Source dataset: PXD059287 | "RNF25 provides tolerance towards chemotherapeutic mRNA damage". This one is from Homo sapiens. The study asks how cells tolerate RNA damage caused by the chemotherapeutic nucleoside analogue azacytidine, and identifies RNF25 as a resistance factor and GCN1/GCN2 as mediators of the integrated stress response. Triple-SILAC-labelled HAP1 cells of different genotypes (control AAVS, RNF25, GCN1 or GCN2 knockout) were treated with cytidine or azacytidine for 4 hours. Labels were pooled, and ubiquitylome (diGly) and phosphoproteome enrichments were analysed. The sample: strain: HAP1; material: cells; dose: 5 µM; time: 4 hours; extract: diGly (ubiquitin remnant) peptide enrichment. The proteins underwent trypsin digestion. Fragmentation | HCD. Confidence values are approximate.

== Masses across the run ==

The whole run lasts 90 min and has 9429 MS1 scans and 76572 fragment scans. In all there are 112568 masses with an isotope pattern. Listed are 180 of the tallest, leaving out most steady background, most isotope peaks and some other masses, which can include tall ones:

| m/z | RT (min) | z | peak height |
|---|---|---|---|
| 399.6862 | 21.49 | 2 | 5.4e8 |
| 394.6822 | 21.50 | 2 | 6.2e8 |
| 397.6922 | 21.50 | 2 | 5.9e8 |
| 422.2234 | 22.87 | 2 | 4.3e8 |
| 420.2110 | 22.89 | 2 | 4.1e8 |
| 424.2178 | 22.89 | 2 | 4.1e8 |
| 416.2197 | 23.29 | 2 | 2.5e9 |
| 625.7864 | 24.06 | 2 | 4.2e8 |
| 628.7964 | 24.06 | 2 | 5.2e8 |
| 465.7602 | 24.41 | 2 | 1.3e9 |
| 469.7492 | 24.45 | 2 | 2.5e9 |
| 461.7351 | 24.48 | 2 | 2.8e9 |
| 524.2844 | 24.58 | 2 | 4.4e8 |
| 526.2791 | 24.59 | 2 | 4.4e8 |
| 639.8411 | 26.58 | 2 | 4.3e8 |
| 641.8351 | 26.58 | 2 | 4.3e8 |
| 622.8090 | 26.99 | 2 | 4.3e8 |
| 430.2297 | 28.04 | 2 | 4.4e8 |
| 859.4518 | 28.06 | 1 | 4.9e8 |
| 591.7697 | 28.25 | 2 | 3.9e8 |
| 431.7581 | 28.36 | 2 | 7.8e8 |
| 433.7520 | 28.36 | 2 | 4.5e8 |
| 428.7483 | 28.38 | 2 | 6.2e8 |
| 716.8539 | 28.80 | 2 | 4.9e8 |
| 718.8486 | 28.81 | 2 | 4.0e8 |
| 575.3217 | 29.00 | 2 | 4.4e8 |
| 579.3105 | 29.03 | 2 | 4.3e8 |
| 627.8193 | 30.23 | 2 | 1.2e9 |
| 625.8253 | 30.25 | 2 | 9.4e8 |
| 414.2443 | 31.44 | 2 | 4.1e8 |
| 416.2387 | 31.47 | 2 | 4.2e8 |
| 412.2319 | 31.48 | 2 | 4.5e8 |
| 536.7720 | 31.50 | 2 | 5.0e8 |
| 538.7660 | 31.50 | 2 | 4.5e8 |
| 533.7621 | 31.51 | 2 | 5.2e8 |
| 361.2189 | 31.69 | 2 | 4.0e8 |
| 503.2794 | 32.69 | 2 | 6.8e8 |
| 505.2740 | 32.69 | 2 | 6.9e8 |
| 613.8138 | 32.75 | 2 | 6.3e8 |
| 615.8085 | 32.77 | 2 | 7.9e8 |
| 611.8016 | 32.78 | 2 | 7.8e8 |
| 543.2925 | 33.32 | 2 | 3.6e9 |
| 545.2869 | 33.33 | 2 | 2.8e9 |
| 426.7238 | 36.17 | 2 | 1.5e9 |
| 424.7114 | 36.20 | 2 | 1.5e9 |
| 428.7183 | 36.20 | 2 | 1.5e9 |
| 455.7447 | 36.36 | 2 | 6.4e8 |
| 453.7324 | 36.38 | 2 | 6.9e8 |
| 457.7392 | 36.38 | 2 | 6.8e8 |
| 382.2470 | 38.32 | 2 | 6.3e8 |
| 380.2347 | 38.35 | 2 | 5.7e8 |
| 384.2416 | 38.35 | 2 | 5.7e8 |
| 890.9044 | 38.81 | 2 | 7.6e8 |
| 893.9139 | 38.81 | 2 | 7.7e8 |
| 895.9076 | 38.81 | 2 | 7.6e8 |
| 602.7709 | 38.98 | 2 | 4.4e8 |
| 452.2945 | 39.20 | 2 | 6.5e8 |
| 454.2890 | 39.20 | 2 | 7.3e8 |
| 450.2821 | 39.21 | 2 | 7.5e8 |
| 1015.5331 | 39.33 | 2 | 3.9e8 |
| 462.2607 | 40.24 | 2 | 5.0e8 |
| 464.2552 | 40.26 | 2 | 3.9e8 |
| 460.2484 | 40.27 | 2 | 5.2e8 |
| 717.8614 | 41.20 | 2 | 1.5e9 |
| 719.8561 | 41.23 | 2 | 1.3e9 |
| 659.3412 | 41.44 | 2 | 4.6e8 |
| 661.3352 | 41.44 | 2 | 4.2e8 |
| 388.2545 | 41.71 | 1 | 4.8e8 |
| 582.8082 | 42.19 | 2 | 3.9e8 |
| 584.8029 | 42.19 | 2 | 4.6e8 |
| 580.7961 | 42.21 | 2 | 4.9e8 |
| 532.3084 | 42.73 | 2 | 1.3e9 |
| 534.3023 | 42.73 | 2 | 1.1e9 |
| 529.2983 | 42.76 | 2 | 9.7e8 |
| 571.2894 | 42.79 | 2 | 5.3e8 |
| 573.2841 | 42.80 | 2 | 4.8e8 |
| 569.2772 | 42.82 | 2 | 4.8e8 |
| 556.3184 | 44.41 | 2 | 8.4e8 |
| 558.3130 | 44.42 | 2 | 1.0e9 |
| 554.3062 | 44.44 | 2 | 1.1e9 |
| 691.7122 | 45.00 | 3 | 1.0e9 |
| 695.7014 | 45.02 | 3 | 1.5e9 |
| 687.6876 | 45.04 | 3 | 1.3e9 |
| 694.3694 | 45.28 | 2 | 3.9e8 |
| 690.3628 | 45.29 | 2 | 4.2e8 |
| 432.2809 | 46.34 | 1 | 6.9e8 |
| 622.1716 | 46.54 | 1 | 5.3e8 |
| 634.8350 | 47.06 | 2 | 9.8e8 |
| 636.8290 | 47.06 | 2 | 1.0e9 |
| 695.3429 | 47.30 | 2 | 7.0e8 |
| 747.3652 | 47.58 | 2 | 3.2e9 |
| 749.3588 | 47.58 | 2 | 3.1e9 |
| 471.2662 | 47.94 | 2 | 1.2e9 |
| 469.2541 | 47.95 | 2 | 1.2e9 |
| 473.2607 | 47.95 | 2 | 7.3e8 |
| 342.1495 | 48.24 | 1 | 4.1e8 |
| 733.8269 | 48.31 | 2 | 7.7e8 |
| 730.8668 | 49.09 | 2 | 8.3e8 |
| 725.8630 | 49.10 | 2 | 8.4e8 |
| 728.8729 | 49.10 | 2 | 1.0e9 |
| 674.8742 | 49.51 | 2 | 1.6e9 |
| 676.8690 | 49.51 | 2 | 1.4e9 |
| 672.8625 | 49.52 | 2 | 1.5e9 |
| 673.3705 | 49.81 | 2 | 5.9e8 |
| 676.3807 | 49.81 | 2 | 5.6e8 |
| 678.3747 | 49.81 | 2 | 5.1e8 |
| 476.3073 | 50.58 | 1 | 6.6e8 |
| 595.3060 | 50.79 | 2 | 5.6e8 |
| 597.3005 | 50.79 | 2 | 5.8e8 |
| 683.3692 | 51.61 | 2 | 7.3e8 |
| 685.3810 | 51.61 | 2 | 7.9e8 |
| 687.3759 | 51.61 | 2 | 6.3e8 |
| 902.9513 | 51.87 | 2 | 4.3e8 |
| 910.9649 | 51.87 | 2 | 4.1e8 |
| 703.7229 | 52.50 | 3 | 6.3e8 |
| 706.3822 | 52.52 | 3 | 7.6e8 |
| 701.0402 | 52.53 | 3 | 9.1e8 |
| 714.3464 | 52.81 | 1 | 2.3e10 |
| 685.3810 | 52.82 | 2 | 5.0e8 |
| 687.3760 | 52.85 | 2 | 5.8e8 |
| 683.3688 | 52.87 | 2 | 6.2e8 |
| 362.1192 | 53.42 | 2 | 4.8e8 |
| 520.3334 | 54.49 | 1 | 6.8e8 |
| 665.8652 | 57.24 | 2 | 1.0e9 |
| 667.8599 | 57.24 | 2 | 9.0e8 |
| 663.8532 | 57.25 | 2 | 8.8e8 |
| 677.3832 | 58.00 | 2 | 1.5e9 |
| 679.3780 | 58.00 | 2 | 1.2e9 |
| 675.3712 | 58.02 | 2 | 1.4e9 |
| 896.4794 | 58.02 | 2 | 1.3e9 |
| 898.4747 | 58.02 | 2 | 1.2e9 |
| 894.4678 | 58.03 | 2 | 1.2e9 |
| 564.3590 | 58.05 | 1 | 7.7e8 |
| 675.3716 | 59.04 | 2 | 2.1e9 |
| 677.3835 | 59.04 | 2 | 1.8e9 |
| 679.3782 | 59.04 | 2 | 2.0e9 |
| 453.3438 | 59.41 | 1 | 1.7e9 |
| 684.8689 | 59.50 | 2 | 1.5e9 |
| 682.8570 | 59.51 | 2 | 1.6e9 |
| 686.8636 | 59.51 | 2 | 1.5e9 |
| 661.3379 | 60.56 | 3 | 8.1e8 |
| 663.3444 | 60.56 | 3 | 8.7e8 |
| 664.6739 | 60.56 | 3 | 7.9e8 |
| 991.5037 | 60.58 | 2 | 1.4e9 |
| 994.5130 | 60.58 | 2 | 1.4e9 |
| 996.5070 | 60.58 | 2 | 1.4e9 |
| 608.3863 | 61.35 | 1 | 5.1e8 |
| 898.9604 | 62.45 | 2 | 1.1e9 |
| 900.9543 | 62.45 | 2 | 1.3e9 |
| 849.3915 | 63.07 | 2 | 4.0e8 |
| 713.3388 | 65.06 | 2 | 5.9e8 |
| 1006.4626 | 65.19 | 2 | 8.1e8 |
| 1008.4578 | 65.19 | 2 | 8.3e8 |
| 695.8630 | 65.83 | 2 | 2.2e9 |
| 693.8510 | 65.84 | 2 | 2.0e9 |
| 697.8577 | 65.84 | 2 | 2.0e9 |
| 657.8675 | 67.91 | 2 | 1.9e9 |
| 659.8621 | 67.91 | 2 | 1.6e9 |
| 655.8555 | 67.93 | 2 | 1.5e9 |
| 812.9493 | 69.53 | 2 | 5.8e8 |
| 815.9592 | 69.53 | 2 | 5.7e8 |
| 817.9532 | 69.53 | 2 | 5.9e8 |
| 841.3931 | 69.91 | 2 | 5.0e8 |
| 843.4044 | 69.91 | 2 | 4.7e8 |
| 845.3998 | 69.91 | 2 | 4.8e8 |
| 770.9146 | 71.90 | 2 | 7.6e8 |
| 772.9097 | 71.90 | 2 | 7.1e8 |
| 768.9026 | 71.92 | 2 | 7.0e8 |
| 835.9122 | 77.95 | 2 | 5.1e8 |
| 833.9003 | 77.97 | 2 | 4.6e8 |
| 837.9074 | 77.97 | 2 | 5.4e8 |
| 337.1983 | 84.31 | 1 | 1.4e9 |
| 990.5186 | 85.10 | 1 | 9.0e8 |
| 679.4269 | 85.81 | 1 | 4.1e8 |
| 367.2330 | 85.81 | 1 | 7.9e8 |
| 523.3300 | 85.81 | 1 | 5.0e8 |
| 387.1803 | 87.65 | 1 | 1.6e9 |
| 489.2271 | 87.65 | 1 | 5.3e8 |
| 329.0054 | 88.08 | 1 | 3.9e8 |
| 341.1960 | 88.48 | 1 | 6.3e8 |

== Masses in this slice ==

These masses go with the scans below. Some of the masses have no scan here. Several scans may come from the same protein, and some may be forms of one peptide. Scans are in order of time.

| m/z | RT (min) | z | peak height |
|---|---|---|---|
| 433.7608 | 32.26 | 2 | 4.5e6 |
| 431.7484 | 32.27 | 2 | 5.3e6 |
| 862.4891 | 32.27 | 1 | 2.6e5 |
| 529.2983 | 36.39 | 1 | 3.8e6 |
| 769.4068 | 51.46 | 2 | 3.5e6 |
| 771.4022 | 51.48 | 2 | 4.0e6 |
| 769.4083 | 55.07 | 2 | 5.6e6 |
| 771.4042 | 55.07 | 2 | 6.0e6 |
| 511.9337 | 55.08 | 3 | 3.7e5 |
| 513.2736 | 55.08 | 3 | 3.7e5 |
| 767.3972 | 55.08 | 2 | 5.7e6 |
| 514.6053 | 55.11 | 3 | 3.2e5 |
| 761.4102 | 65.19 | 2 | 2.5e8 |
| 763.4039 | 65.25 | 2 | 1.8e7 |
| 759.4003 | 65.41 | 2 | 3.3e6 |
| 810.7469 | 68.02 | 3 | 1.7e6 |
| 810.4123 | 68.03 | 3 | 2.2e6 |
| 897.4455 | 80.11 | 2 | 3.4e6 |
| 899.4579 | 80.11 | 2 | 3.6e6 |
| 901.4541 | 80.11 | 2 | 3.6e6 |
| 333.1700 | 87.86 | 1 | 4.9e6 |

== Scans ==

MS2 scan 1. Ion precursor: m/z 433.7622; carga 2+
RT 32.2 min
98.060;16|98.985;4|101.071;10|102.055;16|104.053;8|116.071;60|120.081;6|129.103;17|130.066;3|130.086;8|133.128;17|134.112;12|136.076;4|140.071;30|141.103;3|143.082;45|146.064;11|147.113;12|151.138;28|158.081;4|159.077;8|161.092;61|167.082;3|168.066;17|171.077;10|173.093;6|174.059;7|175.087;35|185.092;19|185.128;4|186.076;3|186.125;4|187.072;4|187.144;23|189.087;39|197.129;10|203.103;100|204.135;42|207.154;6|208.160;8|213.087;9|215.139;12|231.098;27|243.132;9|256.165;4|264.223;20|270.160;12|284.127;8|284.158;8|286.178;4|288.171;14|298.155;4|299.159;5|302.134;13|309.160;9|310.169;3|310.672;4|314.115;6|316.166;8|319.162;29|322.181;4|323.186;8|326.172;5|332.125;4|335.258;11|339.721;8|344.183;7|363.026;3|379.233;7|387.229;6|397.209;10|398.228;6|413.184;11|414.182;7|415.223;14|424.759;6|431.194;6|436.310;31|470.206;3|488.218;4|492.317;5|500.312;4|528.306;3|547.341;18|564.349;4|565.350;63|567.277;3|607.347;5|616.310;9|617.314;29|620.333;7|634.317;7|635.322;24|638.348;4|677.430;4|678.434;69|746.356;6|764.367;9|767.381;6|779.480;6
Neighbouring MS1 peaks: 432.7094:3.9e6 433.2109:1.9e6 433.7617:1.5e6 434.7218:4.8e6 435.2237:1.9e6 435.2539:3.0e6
What each peak is: 151.138 y1 +K(+4.03), 264.223 y2 +L, 335.258 y3 +A, 436.310 y4 +T, 565.350 y5 +E, 678.434 y6 +I, 339.721 y6^2, 779.480 y7 +T, 189.087 b2 +ST, 133.128 y1-H2O, 134.112 y1-NH3, 547.341 y5-H2O, 171.077 b2-H2O, 284.158 b3-H2O, 161.092 a2, 424.759 prec-H2O^2, 284.127 int(ETA-H2O), 286.178 int(TAL), 302.134 int(ETA), 326.172 int(TIE-H2O), 344.183 int(TIE), 415.223 int(IETA), 102.055 imm E
Ranking:
1. STIETALK(+4.03) - almost certain, 99%
From: Translational activator of cytochrome c oxidase 1 (TACO1, Q9BSH4)

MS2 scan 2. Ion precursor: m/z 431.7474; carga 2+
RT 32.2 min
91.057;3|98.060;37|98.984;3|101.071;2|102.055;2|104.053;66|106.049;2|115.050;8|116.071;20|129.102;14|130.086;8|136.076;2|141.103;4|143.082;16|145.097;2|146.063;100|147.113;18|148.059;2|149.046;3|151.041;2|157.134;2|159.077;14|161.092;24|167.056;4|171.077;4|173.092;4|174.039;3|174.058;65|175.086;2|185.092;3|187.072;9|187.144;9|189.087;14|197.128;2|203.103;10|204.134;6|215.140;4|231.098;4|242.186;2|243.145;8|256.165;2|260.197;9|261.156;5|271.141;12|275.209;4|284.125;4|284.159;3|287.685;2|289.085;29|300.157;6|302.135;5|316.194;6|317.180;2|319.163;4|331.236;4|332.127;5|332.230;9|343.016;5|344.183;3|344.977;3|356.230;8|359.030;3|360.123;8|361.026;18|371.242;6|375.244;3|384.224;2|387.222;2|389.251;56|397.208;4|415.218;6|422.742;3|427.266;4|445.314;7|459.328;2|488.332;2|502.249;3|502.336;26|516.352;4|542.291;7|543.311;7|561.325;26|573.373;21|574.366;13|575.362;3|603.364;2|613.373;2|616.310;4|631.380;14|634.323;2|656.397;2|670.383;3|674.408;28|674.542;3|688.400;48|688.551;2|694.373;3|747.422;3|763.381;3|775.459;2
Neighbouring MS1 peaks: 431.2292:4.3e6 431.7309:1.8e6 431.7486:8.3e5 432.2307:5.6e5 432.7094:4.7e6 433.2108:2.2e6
Against scan 1, the neutral mass is about 4.03 Da lighter. The peaks in common include scan 1's b2. Moved by the same mass: that scan's y1 to 147.113, y2 to 260.197, y3 to 331.236, y5 to 561.325, y6 to 674.408.
What each peak is: 147.113 y1 +K, 260.197 y2 +L, 331.236 y3 +A, 561.325 y5 +ET, 674.408 y6 +I, 775.459 y7 +T, 189.087 b2 +ST, 129.102 y1-H2O, 130.086 y1-NH3, 242.186 y2-H2O, 543.311 y5-H2O, 656.397 y6-H2O, 171.077 b2-H2O, 284.159 b3-H2O, 161.092 a2, 422.742 prec-H2O^2, 102.055 imm E
Ranking:
1. STIETALK - almost certain, 99%
From: Translational activator of cytochrome c oxidase 1 (TACO1, Q9BSH4)

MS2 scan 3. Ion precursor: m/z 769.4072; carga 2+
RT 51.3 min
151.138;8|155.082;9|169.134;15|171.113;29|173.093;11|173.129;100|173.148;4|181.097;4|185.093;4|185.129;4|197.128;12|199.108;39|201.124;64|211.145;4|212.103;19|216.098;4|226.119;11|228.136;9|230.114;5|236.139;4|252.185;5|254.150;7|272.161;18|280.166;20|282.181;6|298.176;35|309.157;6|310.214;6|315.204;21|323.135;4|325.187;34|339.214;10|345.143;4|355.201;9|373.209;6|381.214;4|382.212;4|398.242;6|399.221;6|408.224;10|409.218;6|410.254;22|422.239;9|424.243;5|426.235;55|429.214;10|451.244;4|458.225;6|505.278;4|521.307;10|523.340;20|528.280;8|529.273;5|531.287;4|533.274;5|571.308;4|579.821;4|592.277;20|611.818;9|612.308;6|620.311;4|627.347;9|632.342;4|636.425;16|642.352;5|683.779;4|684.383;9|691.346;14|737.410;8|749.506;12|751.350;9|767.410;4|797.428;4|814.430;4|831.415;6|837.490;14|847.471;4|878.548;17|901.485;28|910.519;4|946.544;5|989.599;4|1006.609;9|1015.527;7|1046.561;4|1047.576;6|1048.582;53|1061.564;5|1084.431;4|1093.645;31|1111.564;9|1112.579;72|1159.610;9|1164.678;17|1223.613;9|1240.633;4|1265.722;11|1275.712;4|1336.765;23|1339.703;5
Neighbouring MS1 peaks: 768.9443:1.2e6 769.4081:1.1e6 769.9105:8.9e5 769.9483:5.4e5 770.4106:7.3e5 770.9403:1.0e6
What each peak is: 151.138 y1 +K(+4.03), 282.181 y2 +M, 429.214 y3 +M(+15.99), 592.277 y4 +Y, 691.346 y5 +V, 901.485 y7 +PI, 451.244 y7^2, 1015.527 y8 +N, 1112.579 y9 +P, 1240.633 y10 +Q, 1339.703 y11 +V, 199.108 b2 +TP, 298.176 b3 +V, 426.235 b4 +Q, 847.471 b8, 946.544 b9 +V, 528.280 y4-CH4SO, 627.347 y5-CH4SO, 837.490 y7-CH4SO, 1048.582 y9-CH4SO, 1223.613 y10-NH3, 612.308 y10-NH3^2, 1275.712 y11-CH4SO, 181.097 b2-H2O, 280.166 b3-H2O, 408.224 b4-H2O, 505.278 b5-H2O, 171.113 a2, 398.242 a4, 737.410 prec-CH4SO^2, 309.157 int(PNP), 310.214 int(PIV), 325.187 int(PVQ), 422.239 int(PVQP), 521.307 int(PNPIV), 620.311 int(PIVYM(+15.99)), 751.350 int(PIVYM(+15.99)M)
Ranking:
1. TPVQPNPIVYM(+15.99)MK(+4.03) - almost certain, 99%
From: NADH dehydrogenase [ubiquinone] 1 beta subcomplex subunit 10 (NDUFB10, O96000)

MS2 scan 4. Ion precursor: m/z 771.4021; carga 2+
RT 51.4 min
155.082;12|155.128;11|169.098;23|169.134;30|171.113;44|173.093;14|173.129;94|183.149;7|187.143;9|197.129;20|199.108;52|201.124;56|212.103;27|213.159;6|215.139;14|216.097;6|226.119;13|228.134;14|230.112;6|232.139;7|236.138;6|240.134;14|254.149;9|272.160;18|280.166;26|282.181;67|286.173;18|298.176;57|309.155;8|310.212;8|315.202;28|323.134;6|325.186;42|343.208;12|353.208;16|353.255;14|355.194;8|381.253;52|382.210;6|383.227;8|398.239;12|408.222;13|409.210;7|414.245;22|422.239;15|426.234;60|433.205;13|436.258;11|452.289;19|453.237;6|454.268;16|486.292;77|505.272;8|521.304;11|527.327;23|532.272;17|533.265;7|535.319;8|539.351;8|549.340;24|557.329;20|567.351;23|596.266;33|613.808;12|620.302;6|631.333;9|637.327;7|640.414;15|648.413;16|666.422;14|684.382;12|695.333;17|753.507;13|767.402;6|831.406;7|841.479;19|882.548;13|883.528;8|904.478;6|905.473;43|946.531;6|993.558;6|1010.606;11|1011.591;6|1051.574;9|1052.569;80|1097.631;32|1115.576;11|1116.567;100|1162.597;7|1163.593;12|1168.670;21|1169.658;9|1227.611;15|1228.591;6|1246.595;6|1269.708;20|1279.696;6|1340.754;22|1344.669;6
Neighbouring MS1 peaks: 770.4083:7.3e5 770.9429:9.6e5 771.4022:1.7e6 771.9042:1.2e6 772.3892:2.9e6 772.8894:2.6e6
Compared with scan 3, the neutral mass is about 3.99 Da heavier. The peaks in common include that scan's b2, b3, b4 and b9. Shifted by that mass: scan 3's y1 to 155.128, y2 to 286.173, y3 to 433.205, y4 to 596.266, y5 to 695.333.
What each peak is: 155.128 y1 +K(+8.01), 286.173 y2 +M, 433.205 y3 +M(+15.99), 596.266 y4 +Y, 695.333 y5 +V, 905.473 y7 +PI, 453.237 y7^2, 1116.567 y9 +PN, 199.108 b2 +TP, 298.176 b3 +V, 426.234 b4 +Q, 637.327 b6 +PN, 946.531 b9 +PIV, 631.333 y5-CH4SO, 841.479 y7-CH4SO, 1052.569 y9-CH4SO, 1227.611 y10-NH3, 1279.696 y11-CH4SO, 280.166 b3-H2O, 408.222 b4-H2O, 409.210 b4-NH3, 505.272 b5-H2O, 620.302 b6-NH3, 171.113 a2, 398.239 a4, 309.155 int(PNP), 310.212 int(PIV), 325.186 int(PVQ), 422.239 int(PVQP), 521.304 int(PNPIV)
Ranking:
1. TPVQPNPIVYM(+15.99)MK(+8.01) - highly likely, 85%
2. TPVQPNPIVYMM(+15.99)K(+8.01) - less likely, 10%
Same sequence; the site is what is uncertain.
From: NADH dehydrogenase [ubiquinone] 1 beta subcomplex subunit 10 (NDUFB10, O96000)

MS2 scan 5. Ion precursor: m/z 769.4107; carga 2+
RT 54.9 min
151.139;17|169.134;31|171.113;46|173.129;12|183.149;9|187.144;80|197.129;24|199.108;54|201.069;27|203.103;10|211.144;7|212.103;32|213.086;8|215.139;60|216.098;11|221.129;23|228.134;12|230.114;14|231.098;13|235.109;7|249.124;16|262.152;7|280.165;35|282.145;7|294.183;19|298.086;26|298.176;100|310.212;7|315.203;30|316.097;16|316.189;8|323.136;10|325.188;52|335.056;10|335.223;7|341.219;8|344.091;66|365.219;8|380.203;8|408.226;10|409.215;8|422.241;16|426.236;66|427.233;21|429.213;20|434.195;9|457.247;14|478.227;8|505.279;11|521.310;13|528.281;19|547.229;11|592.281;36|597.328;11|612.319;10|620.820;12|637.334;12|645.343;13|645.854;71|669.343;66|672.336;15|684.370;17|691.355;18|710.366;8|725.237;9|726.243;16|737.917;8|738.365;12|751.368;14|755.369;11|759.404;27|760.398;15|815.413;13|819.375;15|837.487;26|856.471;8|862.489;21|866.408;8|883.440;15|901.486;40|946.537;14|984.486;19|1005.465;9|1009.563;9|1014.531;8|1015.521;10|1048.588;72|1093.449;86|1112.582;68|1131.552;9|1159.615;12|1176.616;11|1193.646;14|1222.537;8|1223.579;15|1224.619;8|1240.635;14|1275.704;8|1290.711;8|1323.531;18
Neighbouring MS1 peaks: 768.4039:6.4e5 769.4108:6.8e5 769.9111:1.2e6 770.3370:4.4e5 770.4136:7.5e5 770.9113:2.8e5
The same precursor as scan 3, but 4 min later. Shared peaks include scan 3's y1, y3, y4, y5, y7, y8, y9 and y10.
What each peak is: 151.139 y1 +K(+4.03), 429.213 y3 +M(+15.99)M, 592.281 y4 +Y, 691.355 y5 +V, 901.486 y7 +PI, 1015.521 y8 +N, 1112.582 y9 +P, 1240.635 y10 +Q, 620.820 y10^2, 199.108 b2 +TP, 298.176 b3 +V, 426.236 b4 +Q, 637.334 b6 +PN, 946.537 b9 +PIV, 365.219 y3-CH4SO, 528.281 y4-CH4SO, 837.487 y7-CH4SO, 1048.588 y9-CH4SO, 612.319 y10-NH3^2, 1275.704 y11-CH4SO, 710.366 y12-NH3^2, 280.165 b3-H2O, 408.226 b4-H2O, 409.215 b4-NH3, 505.279 b5-H2O, 171.113 a2, 760.398 prec-H2O^2, 310.212 int(PIV), 325.188 int(PVQ), 422.241 int(PVQP), 521.310 int(PNPIV), 684.370 int(PNPIVY)
Ranking:
1. TPVQPNPIVYM(+15.99)MK(+4.03) - almost certain, 98%
From: NADH dehydrogenase [ubiquinone] 1 beta subcomplex subunit 10 (NDUFB10, O96000)

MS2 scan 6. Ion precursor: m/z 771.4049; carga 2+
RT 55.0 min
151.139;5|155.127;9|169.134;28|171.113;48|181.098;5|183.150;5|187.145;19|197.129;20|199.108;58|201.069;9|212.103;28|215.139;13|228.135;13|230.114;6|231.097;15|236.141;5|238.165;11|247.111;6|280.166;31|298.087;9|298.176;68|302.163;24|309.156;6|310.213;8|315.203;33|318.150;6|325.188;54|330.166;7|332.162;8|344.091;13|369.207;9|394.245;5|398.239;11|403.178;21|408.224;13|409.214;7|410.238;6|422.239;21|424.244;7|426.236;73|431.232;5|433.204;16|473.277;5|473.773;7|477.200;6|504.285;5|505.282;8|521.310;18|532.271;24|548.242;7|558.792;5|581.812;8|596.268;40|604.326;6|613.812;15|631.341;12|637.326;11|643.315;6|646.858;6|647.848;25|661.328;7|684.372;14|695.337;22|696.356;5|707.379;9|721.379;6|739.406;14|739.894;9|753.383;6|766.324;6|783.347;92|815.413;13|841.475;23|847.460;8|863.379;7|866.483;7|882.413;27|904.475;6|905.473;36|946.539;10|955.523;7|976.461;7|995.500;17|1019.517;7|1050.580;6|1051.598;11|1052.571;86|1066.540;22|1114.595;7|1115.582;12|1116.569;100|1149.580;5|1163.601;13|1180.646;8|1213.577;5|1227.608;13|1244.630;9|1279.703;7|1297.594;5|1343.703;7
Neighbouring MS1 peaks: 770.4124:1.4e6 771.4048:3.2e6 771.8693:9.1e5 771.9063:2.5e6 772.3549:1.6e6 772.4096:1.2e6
The same precursor as scan 4, but 4 min later. A modification may sit on another residue here, which would move the fragments between the two sites. The peaks in common include scan 4's b6, b9, y1, y3, y4, y5, y7 and y9.
What each peak is: 155.127 y1 +K(+8.01), 302.163 y2 +M(+15.99), 433.204 y3 +M, 596.268 y4 +Y, 695.337 y5 +V, 905.473 y7 +PI, 1019.517 y8 +N, 1116.569 y9 +P, 558.792 y9^2, 1244.630 y10 +Q, 1343.703 y11 +V, 199.108 b2 +TP, 298.176 b3 +V, 426.236 b4 +Q, 637.326 b6 +PN, 946.539 b9 +PIV, 238.165 y2-CH4SO, 369.207 y3-CH4SO, 532.271 y4-CH4SO, 631.341 y5-CH4SO, 841.475 y7-CH4SO, 955.523 y8-CH4SO, 1052.571 y9-CH4SO, 1227.608 y10-NH3, 1279.703 y11-CH4SO, 181.098 b2-H2O, 280.166 b3-H2O, 408.224 b4-H2O, 505.282 b5-H2O, 171.113 a2, 398.239 a4, 739.406 prec-CH4SO^2, 309.156 int(PNP), 310.213 int(PIV), 325.188 int(PVQ), 422.239 int(PVQP), 473.277 int(PIVY), 521.310 int(PNPIV), 684.372 int(PNPIVY)
Ranking:
1. TPVQPNPIVYMM(+15.99)K(+8.01) - highly likely, 95%
From: NADH dehydrogenase [ubiquinone] 1 beta subcomplex subunit 10 (NDUFB10, O96000)

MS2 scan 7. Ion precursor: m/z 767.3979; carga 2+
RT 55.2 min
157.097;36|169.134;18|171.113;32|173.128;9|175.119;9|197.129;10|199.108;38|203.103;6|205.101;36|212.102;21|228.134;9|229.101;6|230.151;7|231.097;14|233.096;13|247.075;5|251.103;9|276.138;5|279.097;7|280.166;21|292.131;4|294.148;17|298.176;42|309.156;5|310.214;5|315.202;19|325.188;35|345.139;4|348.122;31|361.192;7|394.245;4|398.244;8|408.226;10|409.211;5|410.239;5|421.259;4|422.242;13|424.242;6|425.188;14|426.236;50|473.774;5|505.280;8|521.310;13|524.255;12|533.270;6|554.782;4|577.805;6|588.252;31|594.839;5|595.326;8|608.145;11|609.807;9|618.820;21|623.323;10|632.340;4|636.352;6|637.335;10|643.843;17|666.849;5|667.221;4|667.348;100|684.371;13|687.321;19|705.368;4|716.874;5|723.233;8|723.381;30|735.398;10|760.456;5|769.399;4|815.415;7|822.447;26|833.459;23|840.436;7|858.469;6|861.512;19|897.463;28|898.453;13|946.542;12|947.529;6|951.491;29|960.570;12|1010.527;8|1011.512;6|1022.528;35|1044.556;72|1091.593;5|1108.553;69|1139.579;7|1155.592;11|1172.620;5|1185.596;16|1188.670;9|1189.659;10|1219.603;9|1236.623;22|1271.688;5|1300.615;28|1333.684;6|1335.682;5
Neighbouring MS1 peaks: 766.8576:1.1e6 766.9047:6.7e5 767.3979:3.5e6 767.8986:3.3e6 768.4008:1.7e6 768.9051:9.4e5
Against scan 3, this peptide measures about 4.02 Da lighter. Recurring here: that scan's b2, b3, b4 and b9. Moved by the same mass: scan 3's y3 to 425.188, y4 to 588.252, y5 to 687.321, y7 to 897.463, y8 to 1011.512.
What each peak is: 294.148 y2 +M(+15.99)K, 425.188 y3 +M, 588.252 y4 +Y, 687.321 y5 +V, 897.463 y7 +PI, 1011.512 y8 +N, 1108.553 y9 +P, 554.782 y9^2, 1236.623 y10 +Q, 618.820 y10^2, 1335.682 y11 +V, 716.874 y12^2 +P, 199.108 b2 +TP, 298.176 b3 +V, 426.236 b4 +Q, 637.335 b6 +PN, 946.542 b9 +PIV, 230.151 y2-CH4SO, 276.138 y2-H2O, 361.192 y3-CH4SO, 524.255 y4-CH4SO, 623.323 y5-CH4SO, 833.459 y7-CH4SO, 1044.556 y9-CH4SO, 1172.620 y10-CH4SO, 1219.603 y10-NH3, 1271.688 y11-CH4SO, 280.166 b3-H2O, 408.226 b4-H2O, 409.211 b4-NH3, 505.280 b5-H2O, 1091.593 b10-H2O, 171.113 a2, 735.398 prec-CH4SO^2, 309.156 int(PNP), 310.214 int(PIV), 325.188 int(PVQ), 422.242 int(PVQP), 521.310 int(PNPIV), 684.371 int(PNPIVY)
Ranking:
1. TPVQPNPIVYMM(+15.99)K - almost certain, 98%
From: NADH dehydrogenase [ubiquinone] 1 beta subcomplex subunit 10 (NDUFB10, O96000)
Likely also present: TMDYAEVSNTFVR/2 at m/z 766.86, with 175.119 y1, 233.096 b2, 348.122 b3, 421.259 y3, 636.352 y5, 723.381 y6, 822.447 y7, 951.491 y8, 1022.528 y9, 1185.596 y10, 1300.615 y11

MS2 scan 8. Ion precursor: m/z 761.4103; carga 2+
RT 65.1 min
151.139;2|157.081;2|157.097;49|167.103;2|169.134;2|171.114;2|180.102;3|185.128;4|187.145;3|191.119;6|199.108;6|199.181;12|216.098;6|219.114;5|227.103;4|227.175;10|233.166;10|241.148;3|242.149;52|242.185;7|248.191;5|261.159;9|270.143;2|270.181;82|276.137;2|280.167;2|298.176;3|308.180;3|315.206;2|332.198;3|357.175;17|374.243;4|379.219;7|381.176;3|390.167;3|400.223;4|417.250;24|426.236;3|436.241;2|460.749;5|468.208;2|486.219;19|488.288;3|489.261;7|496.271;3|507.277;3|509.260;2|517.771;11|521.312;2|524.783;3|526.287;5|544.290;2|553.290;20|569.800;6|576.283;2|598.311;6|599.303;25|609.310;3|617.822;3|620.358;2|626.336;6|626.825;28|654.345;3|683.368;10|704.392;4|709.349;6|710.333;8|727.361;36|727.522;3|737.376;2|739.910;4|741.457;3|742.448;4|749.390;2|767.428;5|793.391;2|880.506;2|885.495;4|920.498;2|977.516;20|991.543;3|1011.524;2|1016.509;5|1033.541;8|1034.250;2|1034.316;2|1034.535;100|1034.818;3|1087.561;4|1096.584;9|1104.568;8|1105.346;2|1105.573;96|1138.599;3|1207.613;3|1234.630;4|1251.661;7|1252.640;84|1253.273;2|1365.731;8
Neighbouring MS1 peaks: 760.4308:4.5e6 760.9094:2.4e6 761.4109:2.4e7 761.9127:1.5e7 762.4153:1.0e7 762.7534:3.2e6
What each peak is: -
Ranking: no confident match

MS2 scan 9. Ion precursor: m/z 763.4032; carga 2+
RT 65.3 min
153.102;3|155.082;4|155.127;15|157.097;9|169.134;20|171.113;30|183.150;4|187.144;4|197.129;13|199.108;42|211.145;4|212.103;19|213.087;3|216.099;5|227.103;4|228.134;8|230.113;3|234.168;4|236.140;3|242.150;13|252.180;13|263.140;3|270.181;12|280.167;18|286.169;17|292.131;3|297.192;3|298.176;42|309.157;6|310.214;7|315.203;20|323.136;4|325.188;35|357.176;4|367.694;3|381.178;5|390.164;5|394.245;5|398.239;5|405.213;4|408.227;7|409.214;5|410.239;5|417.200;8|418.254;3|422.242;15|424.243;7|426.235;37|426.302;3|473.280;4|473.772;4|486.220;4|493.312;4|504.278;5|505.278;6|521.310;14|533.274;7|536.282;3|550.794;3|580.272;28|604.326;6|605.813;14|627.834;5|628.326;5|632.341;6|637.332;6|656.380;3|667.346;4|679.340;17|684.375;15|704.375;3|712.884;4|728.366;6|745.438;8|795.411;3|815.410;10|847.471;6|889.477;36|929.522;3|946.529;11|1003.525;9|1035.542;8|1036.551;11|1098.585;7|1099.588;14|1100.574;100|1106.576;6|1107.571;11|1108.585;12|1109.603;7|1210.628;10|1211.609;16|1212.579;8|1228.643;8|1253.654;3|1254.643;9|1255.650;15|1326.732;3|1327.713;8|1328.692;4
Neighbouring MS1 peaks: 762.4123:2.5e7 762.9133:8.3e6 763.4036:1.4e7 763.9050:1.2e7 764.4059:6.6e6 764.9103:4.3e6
Against scan 4, the neutral mass is about 16.00 Da lighter. Recurring here: that scan's b2, b3, b4, b6, b9, y1 and y2. Moved by the same mass: that scan's y4 to 580.272, y5 to 679.340, y7 to 889.477, y9 to 1100.574.
What each peak is: 155.127 y1 +K(+8.01), 286.169 y2 +M, 580.272 y4 +YM, 679.340 y5 +V, 889.477 y7 +PI, 1003.525 y8 +N, 1100.574 y9 +P, 550.794 y9^2, 1228.643 y10 +Q, 1327.713 y11 +V, 712.884 y12^2 +P, 199.108 b2 +TP, 298.176 b3 +V, 426.235 b4 +Q, 637.332 b6 +PN, 847.471 b8 +PI, 946.529 b9 +V, 1109.603 b10 +Y, 1211.609 y10-NH3, 704.375 y12-NH3^2, 280.167 b3-H2O, 408.227 b4-H2O, 409.214 b4-NH3, 505.278 b5-H2O, 929.522 b9-NH3, 171.113 a2, 270.181 a3, 398.239 a4, 169.134 int(PV-CO), 183.150 int(PI-CO), 197.129 int(PV), 211.145 int(PI), 212.103 int(PN), 228.134 int(VQ), 263.140 int(VY), 309.157 int(PNP), 310.214 int(PIV), 325.188 int(PVQ), 422.242 int(PVQP), 473.280 int(PIVY), 521.310 int(PNPIV), 536.282 int(PVQPN), 684.375 int(PNPIVY)
Ranking:
1. TPVQPNPIVYMMK(+8.01) - almost certain, 99%
From: NADH dehydrogenase [ubiquinone] 1 beta subcomplex subunit 10 (NDUFB10, O96000)

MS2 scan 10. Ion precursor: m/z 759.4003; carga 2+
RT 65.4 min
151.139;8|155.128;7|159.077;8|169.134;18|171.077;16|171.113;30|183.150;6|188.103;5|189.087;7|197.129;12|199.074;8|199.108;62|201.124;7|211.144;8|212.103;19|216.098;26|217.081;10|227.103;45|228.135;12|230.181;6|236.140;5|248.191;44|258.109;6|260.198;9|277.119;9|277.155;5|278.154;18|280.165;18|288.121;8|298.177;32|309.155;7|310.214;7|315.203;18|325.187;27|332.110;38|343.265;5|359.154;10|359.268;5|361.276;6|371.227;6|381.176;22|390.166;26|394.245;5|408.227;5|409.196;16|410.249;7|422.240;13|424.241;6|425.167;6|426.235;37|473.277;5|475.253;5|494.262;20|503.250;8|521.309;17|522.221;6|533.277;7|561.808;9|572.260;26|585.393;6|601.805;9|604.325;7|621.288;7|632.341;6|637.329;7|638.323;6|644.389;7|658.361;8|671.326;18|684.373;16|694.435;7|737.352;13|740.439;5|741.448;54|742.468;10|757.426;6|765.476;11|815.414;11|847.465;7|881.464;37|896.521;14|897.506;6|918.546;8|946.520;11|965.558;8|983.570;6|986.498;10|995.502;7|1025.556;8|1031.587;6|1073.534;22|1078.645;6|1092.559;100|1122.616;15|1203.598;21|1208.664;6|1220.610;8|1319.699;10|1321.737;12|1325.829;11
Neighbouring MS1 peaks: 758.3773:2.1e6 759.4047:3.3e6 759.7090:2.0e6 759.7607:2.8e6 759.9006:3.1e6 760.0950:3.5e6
Against scan 9, the neutral mass is about 8.01 Da lighter. Recurring here: scan 9's b2, b3, b4, b6, b8 and b9. Moved by the same mass: that scan's y4 to 572.260, y5 to 671.326, y7 to 881.464, y8 to 995.502, y9 to 1092.559.
What each peak is: 278.154 y2 +MK, 409.196 y3 +M, 572.260 y4 +Y, 671.326 y5 +V, 881.464 y7 +PI, 995.502 y8 +N, 1092.559 y9 +P, 1220.610 y10 +Q, 1319.699 y11 +V, 199.108 b2 +TP, 298.177 b3 +V, 426.235 b4 +Q, 637.329 b6 +PN, 847.465 b8 +PI, 946.520 b9 +V, 1203.598 y10-NH3, 280.165 b3-H2O, 408.227 b4-H2O, 171.113 a2, 918.546 a9, 309.155 int(PNP), 310.214 int(PIV), 325.187 int(PVQ), 422.240 int(PVQP), 473.277 int(PIVY), 521.309 int(PNPIV), 684.373 int(PNPIVY)
Ranking:
1. TPVQPNPIVYMMK - almost certain, 99%
From: NADH dehydrogenase [ubiquinone] 1 beta subcomplex subunit 10 (NDUFB10, O96000)

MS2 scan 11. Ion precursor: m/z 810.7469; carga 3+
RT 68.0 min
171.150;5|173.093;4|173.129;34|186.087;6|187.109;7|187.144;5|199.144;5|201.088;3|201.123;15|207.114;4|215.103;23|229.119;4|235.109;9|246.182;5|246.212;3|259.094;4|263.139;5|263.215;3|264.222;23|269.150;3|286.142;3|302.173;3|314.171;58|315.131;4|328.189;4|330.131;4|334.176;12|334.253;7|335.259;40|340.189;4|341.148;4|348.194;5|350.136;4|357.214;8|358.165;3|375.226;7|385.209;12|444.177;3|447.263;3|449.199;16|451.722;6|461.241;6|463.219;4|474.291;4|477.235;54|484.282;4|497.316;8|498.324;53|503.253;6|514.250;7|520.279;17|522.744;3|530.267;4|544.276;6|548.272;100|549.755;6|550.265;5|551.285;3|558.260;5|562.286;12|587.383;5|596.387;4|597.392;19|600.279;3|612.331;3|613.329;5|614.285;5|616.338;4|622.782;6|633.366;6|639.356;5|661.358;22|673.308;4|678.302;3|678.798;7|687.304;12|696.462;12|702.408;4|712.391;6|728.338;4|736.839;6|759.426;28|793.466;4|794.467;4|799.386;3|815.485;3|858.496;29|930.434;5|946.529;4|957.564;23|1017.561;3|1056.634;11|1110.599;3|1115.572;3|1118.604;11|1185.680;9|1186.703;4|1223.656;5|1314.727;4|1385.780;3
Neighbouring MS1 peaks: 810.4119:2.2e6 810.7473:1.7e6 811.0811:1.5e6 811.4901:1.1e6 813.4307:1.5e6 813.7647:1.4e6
What each peak is: 246.182 y2 +VK, 375.226 y3 +E, 474.291 y4 +V, 587.383 y5 +L, 702.408 y6 +D, 759.426 y7 +G, 858.496 y8 +V, 957.564 y9 +V, 1056.634 y10 +V, 1185.680 y11 +E, 1314.727 y12 +E, 558.260 b4, 930.434 b7 +MQI, 522.744 b8^2 +N, 622.782 b10^2 +AE, 687.304 b11^2 +E, 736.839 b12^2 +V, 357.214 y3-H2O, 549.755 b9-NH3^2, 678.302 b11-H2O^2, 678.798 b11-NH3^2, 728.338 b12-NH3^2
Ranking:
1. EGEK(+114.04)MQINAEEVVVGDLVEVK via the M+1 peak - almost certain, 98%
From: Sodium/potassium-transporting ATPase subunit alpha-2 (ATP1A2, P50993)

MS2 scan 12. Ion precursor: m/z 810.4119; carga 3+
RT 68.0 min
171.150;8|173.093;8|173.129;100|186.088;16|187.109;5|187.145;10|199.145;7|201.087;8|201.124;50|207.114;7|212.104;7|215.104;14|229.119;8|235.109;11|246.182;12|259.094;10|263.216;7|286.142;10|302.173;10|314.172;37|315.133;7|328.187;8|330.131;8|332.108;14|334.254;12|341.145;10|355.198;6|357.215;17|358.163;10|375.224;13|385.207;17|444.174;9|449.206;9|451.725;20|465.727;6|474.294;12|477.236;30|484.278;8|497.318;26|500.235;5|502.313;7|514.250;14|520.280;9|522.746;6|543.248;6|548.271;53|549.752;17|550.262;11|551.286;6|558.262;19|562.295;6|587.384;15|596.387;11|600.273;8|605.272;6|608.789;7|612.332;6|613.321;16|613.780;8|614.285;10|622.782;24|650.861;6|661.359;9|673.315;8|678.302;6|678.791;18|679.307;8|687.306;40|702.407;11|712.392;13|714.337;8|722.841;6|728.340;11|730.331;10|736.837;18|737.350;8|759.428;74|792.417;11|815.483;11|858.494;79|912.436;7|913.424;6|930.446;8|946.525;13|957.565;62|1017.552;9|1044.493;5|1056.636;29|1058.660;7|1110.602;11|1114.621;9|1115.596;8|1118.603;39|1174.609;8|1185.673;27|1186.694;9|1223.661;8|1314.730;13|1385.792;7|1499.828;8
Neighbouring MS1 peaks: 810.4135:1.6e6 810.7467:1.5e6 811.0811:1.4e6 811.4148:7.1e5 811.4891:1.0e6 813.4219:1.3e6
What each peak is: 246.182 y2 +VK, 375.224 y3 +E, 474.294 y4 +V, 587.384 y5 +L, 702.407 y6 +D, 759.428 y7 +G, 858.494 y8 +V, 957.565 y9 +V, 1056.636 y10 +V, 1185.673 y11 +E, 1314.730 y12 +E, 558.262 b4, 930.446 b7 +MQI, 465.727 b7^2, 1044.493 b8 +N, 522.746 b8^2, 622.782 b10^2 +AE, 687.306 b11^2 +E, 736.837 b12^2 +V, 357.215 y3-H2O, 912.436 b7-H2O, 913.424 b7-NH3, 549.752 b9-NH3^2, 613.780 b10-H2O^2, 678.302 b11-H2O^2, 678.791 b11-NH3^2, 286.142 int(GDL), 315.133 int(NAE), 328.187 int(EVV), 330.131 int(AEE), 358.163 int(EEV), 385.207 int(VGDL), 444.174 int(NAEE), 614.285 b10-H2O^2 isotope
Ranking:
1. EGEK(+114.04)MQINAEEVVVGDLVEVK - almost certain, 99%
From: Sodium/potassium-transporting ATPase subunit alpha-2 (ATP1A2, P50993)

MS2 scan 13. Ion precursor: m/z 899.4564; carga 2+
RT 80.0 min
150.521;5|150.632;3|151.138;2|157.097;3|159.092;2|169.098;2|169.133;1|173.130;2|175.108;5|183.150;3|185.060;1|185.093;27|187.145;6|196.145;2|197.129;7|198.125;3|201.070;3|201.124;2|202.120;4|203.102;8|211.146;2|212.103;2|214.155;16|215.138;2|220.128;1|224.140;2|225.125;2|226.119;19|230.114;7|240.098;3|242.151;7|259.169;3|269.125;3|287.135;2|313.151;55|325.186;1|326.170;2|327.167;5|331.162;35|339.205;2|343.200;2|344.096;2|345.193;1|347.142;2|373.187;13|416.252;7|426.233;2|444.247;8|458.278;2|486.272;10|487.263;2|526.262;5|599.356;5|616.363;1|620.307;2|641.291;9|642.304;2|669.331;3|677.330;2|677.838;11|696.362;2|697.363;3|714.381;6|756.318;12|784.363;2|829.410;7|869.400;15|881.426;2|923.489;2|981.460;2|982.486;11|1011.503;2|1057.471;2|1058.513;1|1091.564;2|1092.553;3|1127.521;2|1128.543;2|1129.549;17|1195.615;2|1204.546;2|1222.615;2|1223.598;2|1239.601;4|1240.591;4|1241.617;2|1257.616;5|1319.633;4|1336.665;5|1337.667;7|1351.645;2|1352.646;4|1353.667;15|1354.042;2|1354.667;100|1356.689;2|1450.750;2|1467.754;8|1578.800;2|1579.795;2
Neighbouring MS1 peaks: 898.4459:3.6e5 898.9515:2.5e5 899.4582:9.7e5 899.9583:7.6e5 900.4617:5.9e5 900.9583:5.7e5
What each peak is: 151.138 y1 +K[+4.0251], 526.262 y3 +C[+125.0477]F, 641.291 y4 +D, 756.318 y5 +D, 869.400 y6 +L, 982.486 y7 +L, 1129.549 y8 +F, 1257.616 y9 +Q, 1354.667 y10 +P, 677.838 y10^2, 1467.754 y11 +I, 203.102 b2 +TT, 331.162 b3 +Q, 444.247 b4 +I, 1239.601 y9-H2O, 1240.591 y9-NH3, 620.307 y9-H2O^2, 1336.665 y10-H2O, 669.331 y10-NH3^2, 1578.800 y12-NH3, 185.093 b2-H2O, 313.151 b3-H2O, 426.233 b4-H2O, 175.108 a2, 416.252 a4, 183.150 int(IP-CO), 198.125 int(PQ-CO), 202.120 int(TQ-CO), 211.146 int(IP), 212.103 int(TQ-H2O), 214.155 int(QI-CO), 226.119 int(PQ), 230.114 int(TQ), 242.151 int(QI), 325.186 int(TQI-H2O), 339.205 int(QIP), 343.200 int(TQI), 373.187 int(PQF), 486.272 int(IPQF), 599.356 int(PQFLL), 714.381 int(PQFLLD), 1337.667 y10-H2O isotope, 1579.795 y12-NH3 isotope
Ranking:
1. TTQIPQFLLDDC[+125.0477]FK[+4.0251] - highly likely, 90%
From: 3'-5' RNA helicase YTHDC2 (YTHDC2, Q9H6S0)

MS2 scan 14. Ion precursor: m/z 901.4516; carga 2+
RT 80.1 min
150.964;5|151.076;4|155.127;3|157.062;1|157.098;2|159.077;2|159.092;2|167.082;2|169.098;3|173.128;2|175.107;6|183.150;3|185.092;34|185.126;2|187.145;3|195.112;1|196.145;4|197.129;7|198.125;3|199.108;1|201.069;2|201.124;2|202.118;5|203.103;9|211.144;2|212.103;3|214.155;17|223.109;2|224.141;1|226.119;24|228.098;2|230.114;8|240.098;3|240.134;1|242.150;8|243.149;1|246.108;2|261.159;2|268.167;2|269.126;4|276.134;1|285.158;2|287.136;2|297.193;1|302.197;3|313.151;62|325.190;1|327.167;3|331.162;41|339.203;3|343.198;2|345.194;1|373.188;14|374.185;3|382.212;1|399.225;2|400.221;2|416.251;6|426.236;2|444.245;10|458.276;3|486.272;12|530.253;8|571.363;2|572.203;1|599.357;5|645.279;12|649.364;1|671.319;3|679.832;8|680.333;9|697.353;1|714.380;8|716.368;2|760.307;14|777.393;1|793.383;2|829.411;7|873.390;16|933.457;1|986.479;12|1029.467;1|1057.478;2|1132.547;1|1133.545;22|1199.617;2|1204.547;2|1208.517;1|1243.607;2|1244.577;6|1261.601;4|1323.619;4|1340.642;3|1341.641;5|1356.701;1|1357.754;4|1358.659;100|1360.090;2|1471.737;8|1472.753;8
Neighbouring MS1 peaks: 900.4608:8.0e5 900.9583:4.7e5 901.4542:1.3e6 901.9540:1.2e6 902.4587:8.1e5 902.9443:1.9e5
Against scan 13, this peptide measures about 3.99 Da heavier. Shared peaks include scan 13's b2, b3 and b4. Shifted by that mass: that scan's y1 to 155.127, y3 to 530.253, y4 to 645.279, y5 to 760.307, y6 to 873.390.
What each peak is: 155.127 y1 +K[+8.0142], 302.197 y2 +F, 530.253 y3 +C[+125.0477], 645.279 y4 +D, 760.307 y5 +D, 873.390 y6 +L, 986.479 y7 +L, 1133.545 y8 +F, 1261.601 y9 +Q, 1358.659 y10 +P, 679.832 y10^2, 1471.737 y11 +I, 203.103 b2 +TT, 331.162 b3 +Q, 444.245 b4 +I, 1244.577 y9-NH3, 1340.642 y10-H2O, 1341.641 y10-NH3, 671.319 y10-NH3^2, 185.092 b2-H2O, 313.151 b3-H2O, 426.236 b4-H2O, 175.107 a2, 416.251 a4, 183.150 int(IP-CO), 198.125 int(PQ-CO), 202.118 int(TQ-CO), 211.144 int(IP), 212.103 int(TQ-H2O), 214.155 int(QI-CO), 226.119 int(PQ), 230.114 int(TQ), 242.150 int(QI), 261.159 int(FL), 276.134 int(QF), 325.190 int(TQI-H2O), 339.203 int(QIP), 343.198 int(TQI), 373.188 int(PQF), 486.272 int(IPQF), 572.203 int(LDDC[+125.0477]), 599.357 int(PQFLL), 714.380 int(PQFLLD), 680.333 y10^2 isotope, 1472.753 y11 isotope
Ranking:
1. TTQIPQFLLDDC[+125.0477]FK[+8.0142] - highly likely, 90%
From: 3'-5' RNA helicase YTHDC2 (YTHDC2, Q9H6S0)

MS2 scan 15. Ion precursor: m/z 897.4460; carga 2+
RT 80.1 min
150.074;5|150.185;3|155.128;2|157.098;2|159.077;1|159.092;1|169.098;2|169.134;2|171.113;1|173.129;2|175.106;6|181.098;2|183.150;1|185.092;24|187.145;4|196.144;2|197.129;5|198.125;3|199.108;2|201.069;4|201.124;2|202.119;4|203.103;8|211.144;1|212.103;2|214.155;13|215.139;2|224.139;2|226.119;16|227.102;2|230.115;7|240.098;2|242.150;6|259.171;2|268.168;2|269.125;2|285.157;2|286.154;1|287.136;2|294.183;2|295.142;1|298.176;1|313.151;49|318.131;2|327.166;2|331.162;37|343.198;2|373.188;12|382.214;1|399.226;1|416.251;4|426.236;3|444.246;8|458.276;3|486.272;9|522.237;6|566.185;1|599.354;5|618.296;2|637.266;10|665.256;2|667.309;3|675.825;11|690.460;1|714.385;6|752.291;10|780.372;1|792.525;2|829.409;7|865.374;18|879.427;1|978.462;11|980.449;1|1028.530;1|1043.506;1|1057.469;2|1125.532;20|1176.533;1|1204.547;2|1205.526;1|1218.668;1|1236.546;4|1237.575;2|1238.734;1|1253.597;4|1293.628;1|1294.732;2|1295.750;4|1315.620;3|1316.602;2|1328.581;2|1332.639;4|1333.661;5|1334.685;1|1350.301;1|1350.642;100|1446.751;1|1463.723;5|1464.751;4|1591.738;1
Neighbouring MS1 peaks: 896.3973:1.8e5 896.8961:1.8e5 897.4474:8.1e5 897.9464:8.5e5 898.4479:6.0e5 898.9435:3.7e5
Relative to scan 13, the neutral mass is about 4.02 Da lighter. Shared peaks include that scan's b2, b3 and b4. Moved by the same mass: scan 13's y3 to 522.237, y4 to 637.266, y5 to 752.291, y6 to 865.374, y7 to 978.462.
What each peak is: 294.183 y2 +FK, 522.237 y3 +C[+125.0477], 637.266 y4 +D, 752.291 y5 +D, 865.374 y6 +L, 978.462 y7 +L, 1125.532 y8 +F, 1253.597 y9 +Q, 1350.642 y10 +P, 675.825 y10^2, 1463.723 y11 +I, 203.103 b2 +TT, 331.162 b3 +Q, 444.246 b4 +I, 618.296 y9-H2O^2, 1332.639 y10-H2O, 667.309 y10-NH3^2, 185.092 b2-H2O, 313.151 b3-H2O, 426.236 b4-H2O, 175.106 a2, 416.251 a4, 183.150 int(IP-CO), 198.125 int(PQ-CO), 202.119 int(TQ-CO), 211.144 int(IP), 212.103 int(TQ-H2O), 214.155 int(QI-CO), 226.119 int(PQ), 230.115 int(TQ), 242.150 int(QI), 343.198 int(TQI), 373.188 int(PQF), 486.272 int(IPQF), 599.354 int(PQFLL), 714.385 int(PQFLLD)
Ranking:
1. TTQIPQFLLDDC[+125.0477]FK - highly likely, 90%
From: 3'-5' RNA helicase YTHDC2 (YTHDC2, Q9H6S0)

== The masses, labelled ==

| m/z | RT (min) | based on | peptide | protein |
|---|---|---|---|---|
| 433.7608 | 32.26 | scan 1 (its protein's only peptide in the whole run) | STIETALK(+4.03) | TACO1 (rests on one peptide) |
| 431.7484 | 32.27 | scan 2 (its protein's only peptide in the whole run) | STIETALK | TACO1 (rests on one peptide) |
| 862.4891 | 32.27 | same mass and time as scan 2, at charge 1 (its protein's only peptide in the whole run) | STIETALK | TACO1 (rests on one peptide) |
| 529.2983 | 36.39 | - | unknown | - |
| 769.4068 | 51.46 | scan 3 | TPVQPNPIVYM(+15.99)MK(+4.03) | NDUFB10 |
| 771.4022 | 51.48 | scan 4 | TPVQPNPIVYM(+15.99)MK(+8.01) (site uncertain) | NDUFB10 |
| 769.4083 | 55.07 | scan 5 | TPVQPNPIVYM(+15.99)MK(+4.03) | NDUFB10 |
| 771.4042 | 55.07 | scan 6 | TPVQPNPIVYMM(+15.99)K(+8.01) | NDUFB10 |
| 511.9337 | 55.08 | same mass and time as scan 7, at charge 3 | TPVQPNPIVYMM(+15.99)K | NDUFB10 |
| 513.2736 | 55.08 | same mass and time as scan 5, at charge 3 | TPVQPNPIVYM(+15.99)MK(+4.03) | NDUFB10 |
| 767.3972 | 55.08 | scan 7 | TPVQPNPIVYMM(+15.99)K | NDUFB10 |
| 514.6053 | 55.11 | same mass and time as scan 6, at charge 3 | TPVQPNPIVYMM(+15.99)K(+8.01) | NDUFB10 |
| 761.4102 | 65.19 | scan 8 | unknown | - |
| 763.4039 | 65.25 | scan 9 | TPVQPNPIVYMMK(+8.01) | NDUFB10 |
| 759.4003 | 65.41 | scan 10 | TPVQPNPIVYMMK | NDUFB10 |
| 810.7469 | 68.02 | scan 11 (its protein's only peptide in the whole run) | EGEK(+114.04)MQINAEEVVVGDLVEVK via the M+1 peak | ATP1A2 (rests on one peptide) |
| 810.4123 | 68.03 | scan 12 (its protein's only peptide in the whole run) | EGEK(+114.04)MQINAEEVVVGDLVEVK | ATP1A2 (rests on one peptide) |
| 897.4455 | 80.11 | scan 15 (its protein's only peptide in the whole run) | TTQIPQFLLDDC[+125.0477]FK | YTHDC2 (rests on one peptide) |
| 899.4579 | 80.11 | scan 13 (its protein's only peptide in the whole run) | TTQIPQFLLDDC[+125.0477]FK[+4.0251] | YTHDC2 (rests on one peptide) |
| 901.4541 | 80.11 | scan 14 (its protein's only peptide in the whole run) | TTQIPQFLLDDC[+125.0477]FK[+8.0142] | YTHDC2 (rests on one peptide) |
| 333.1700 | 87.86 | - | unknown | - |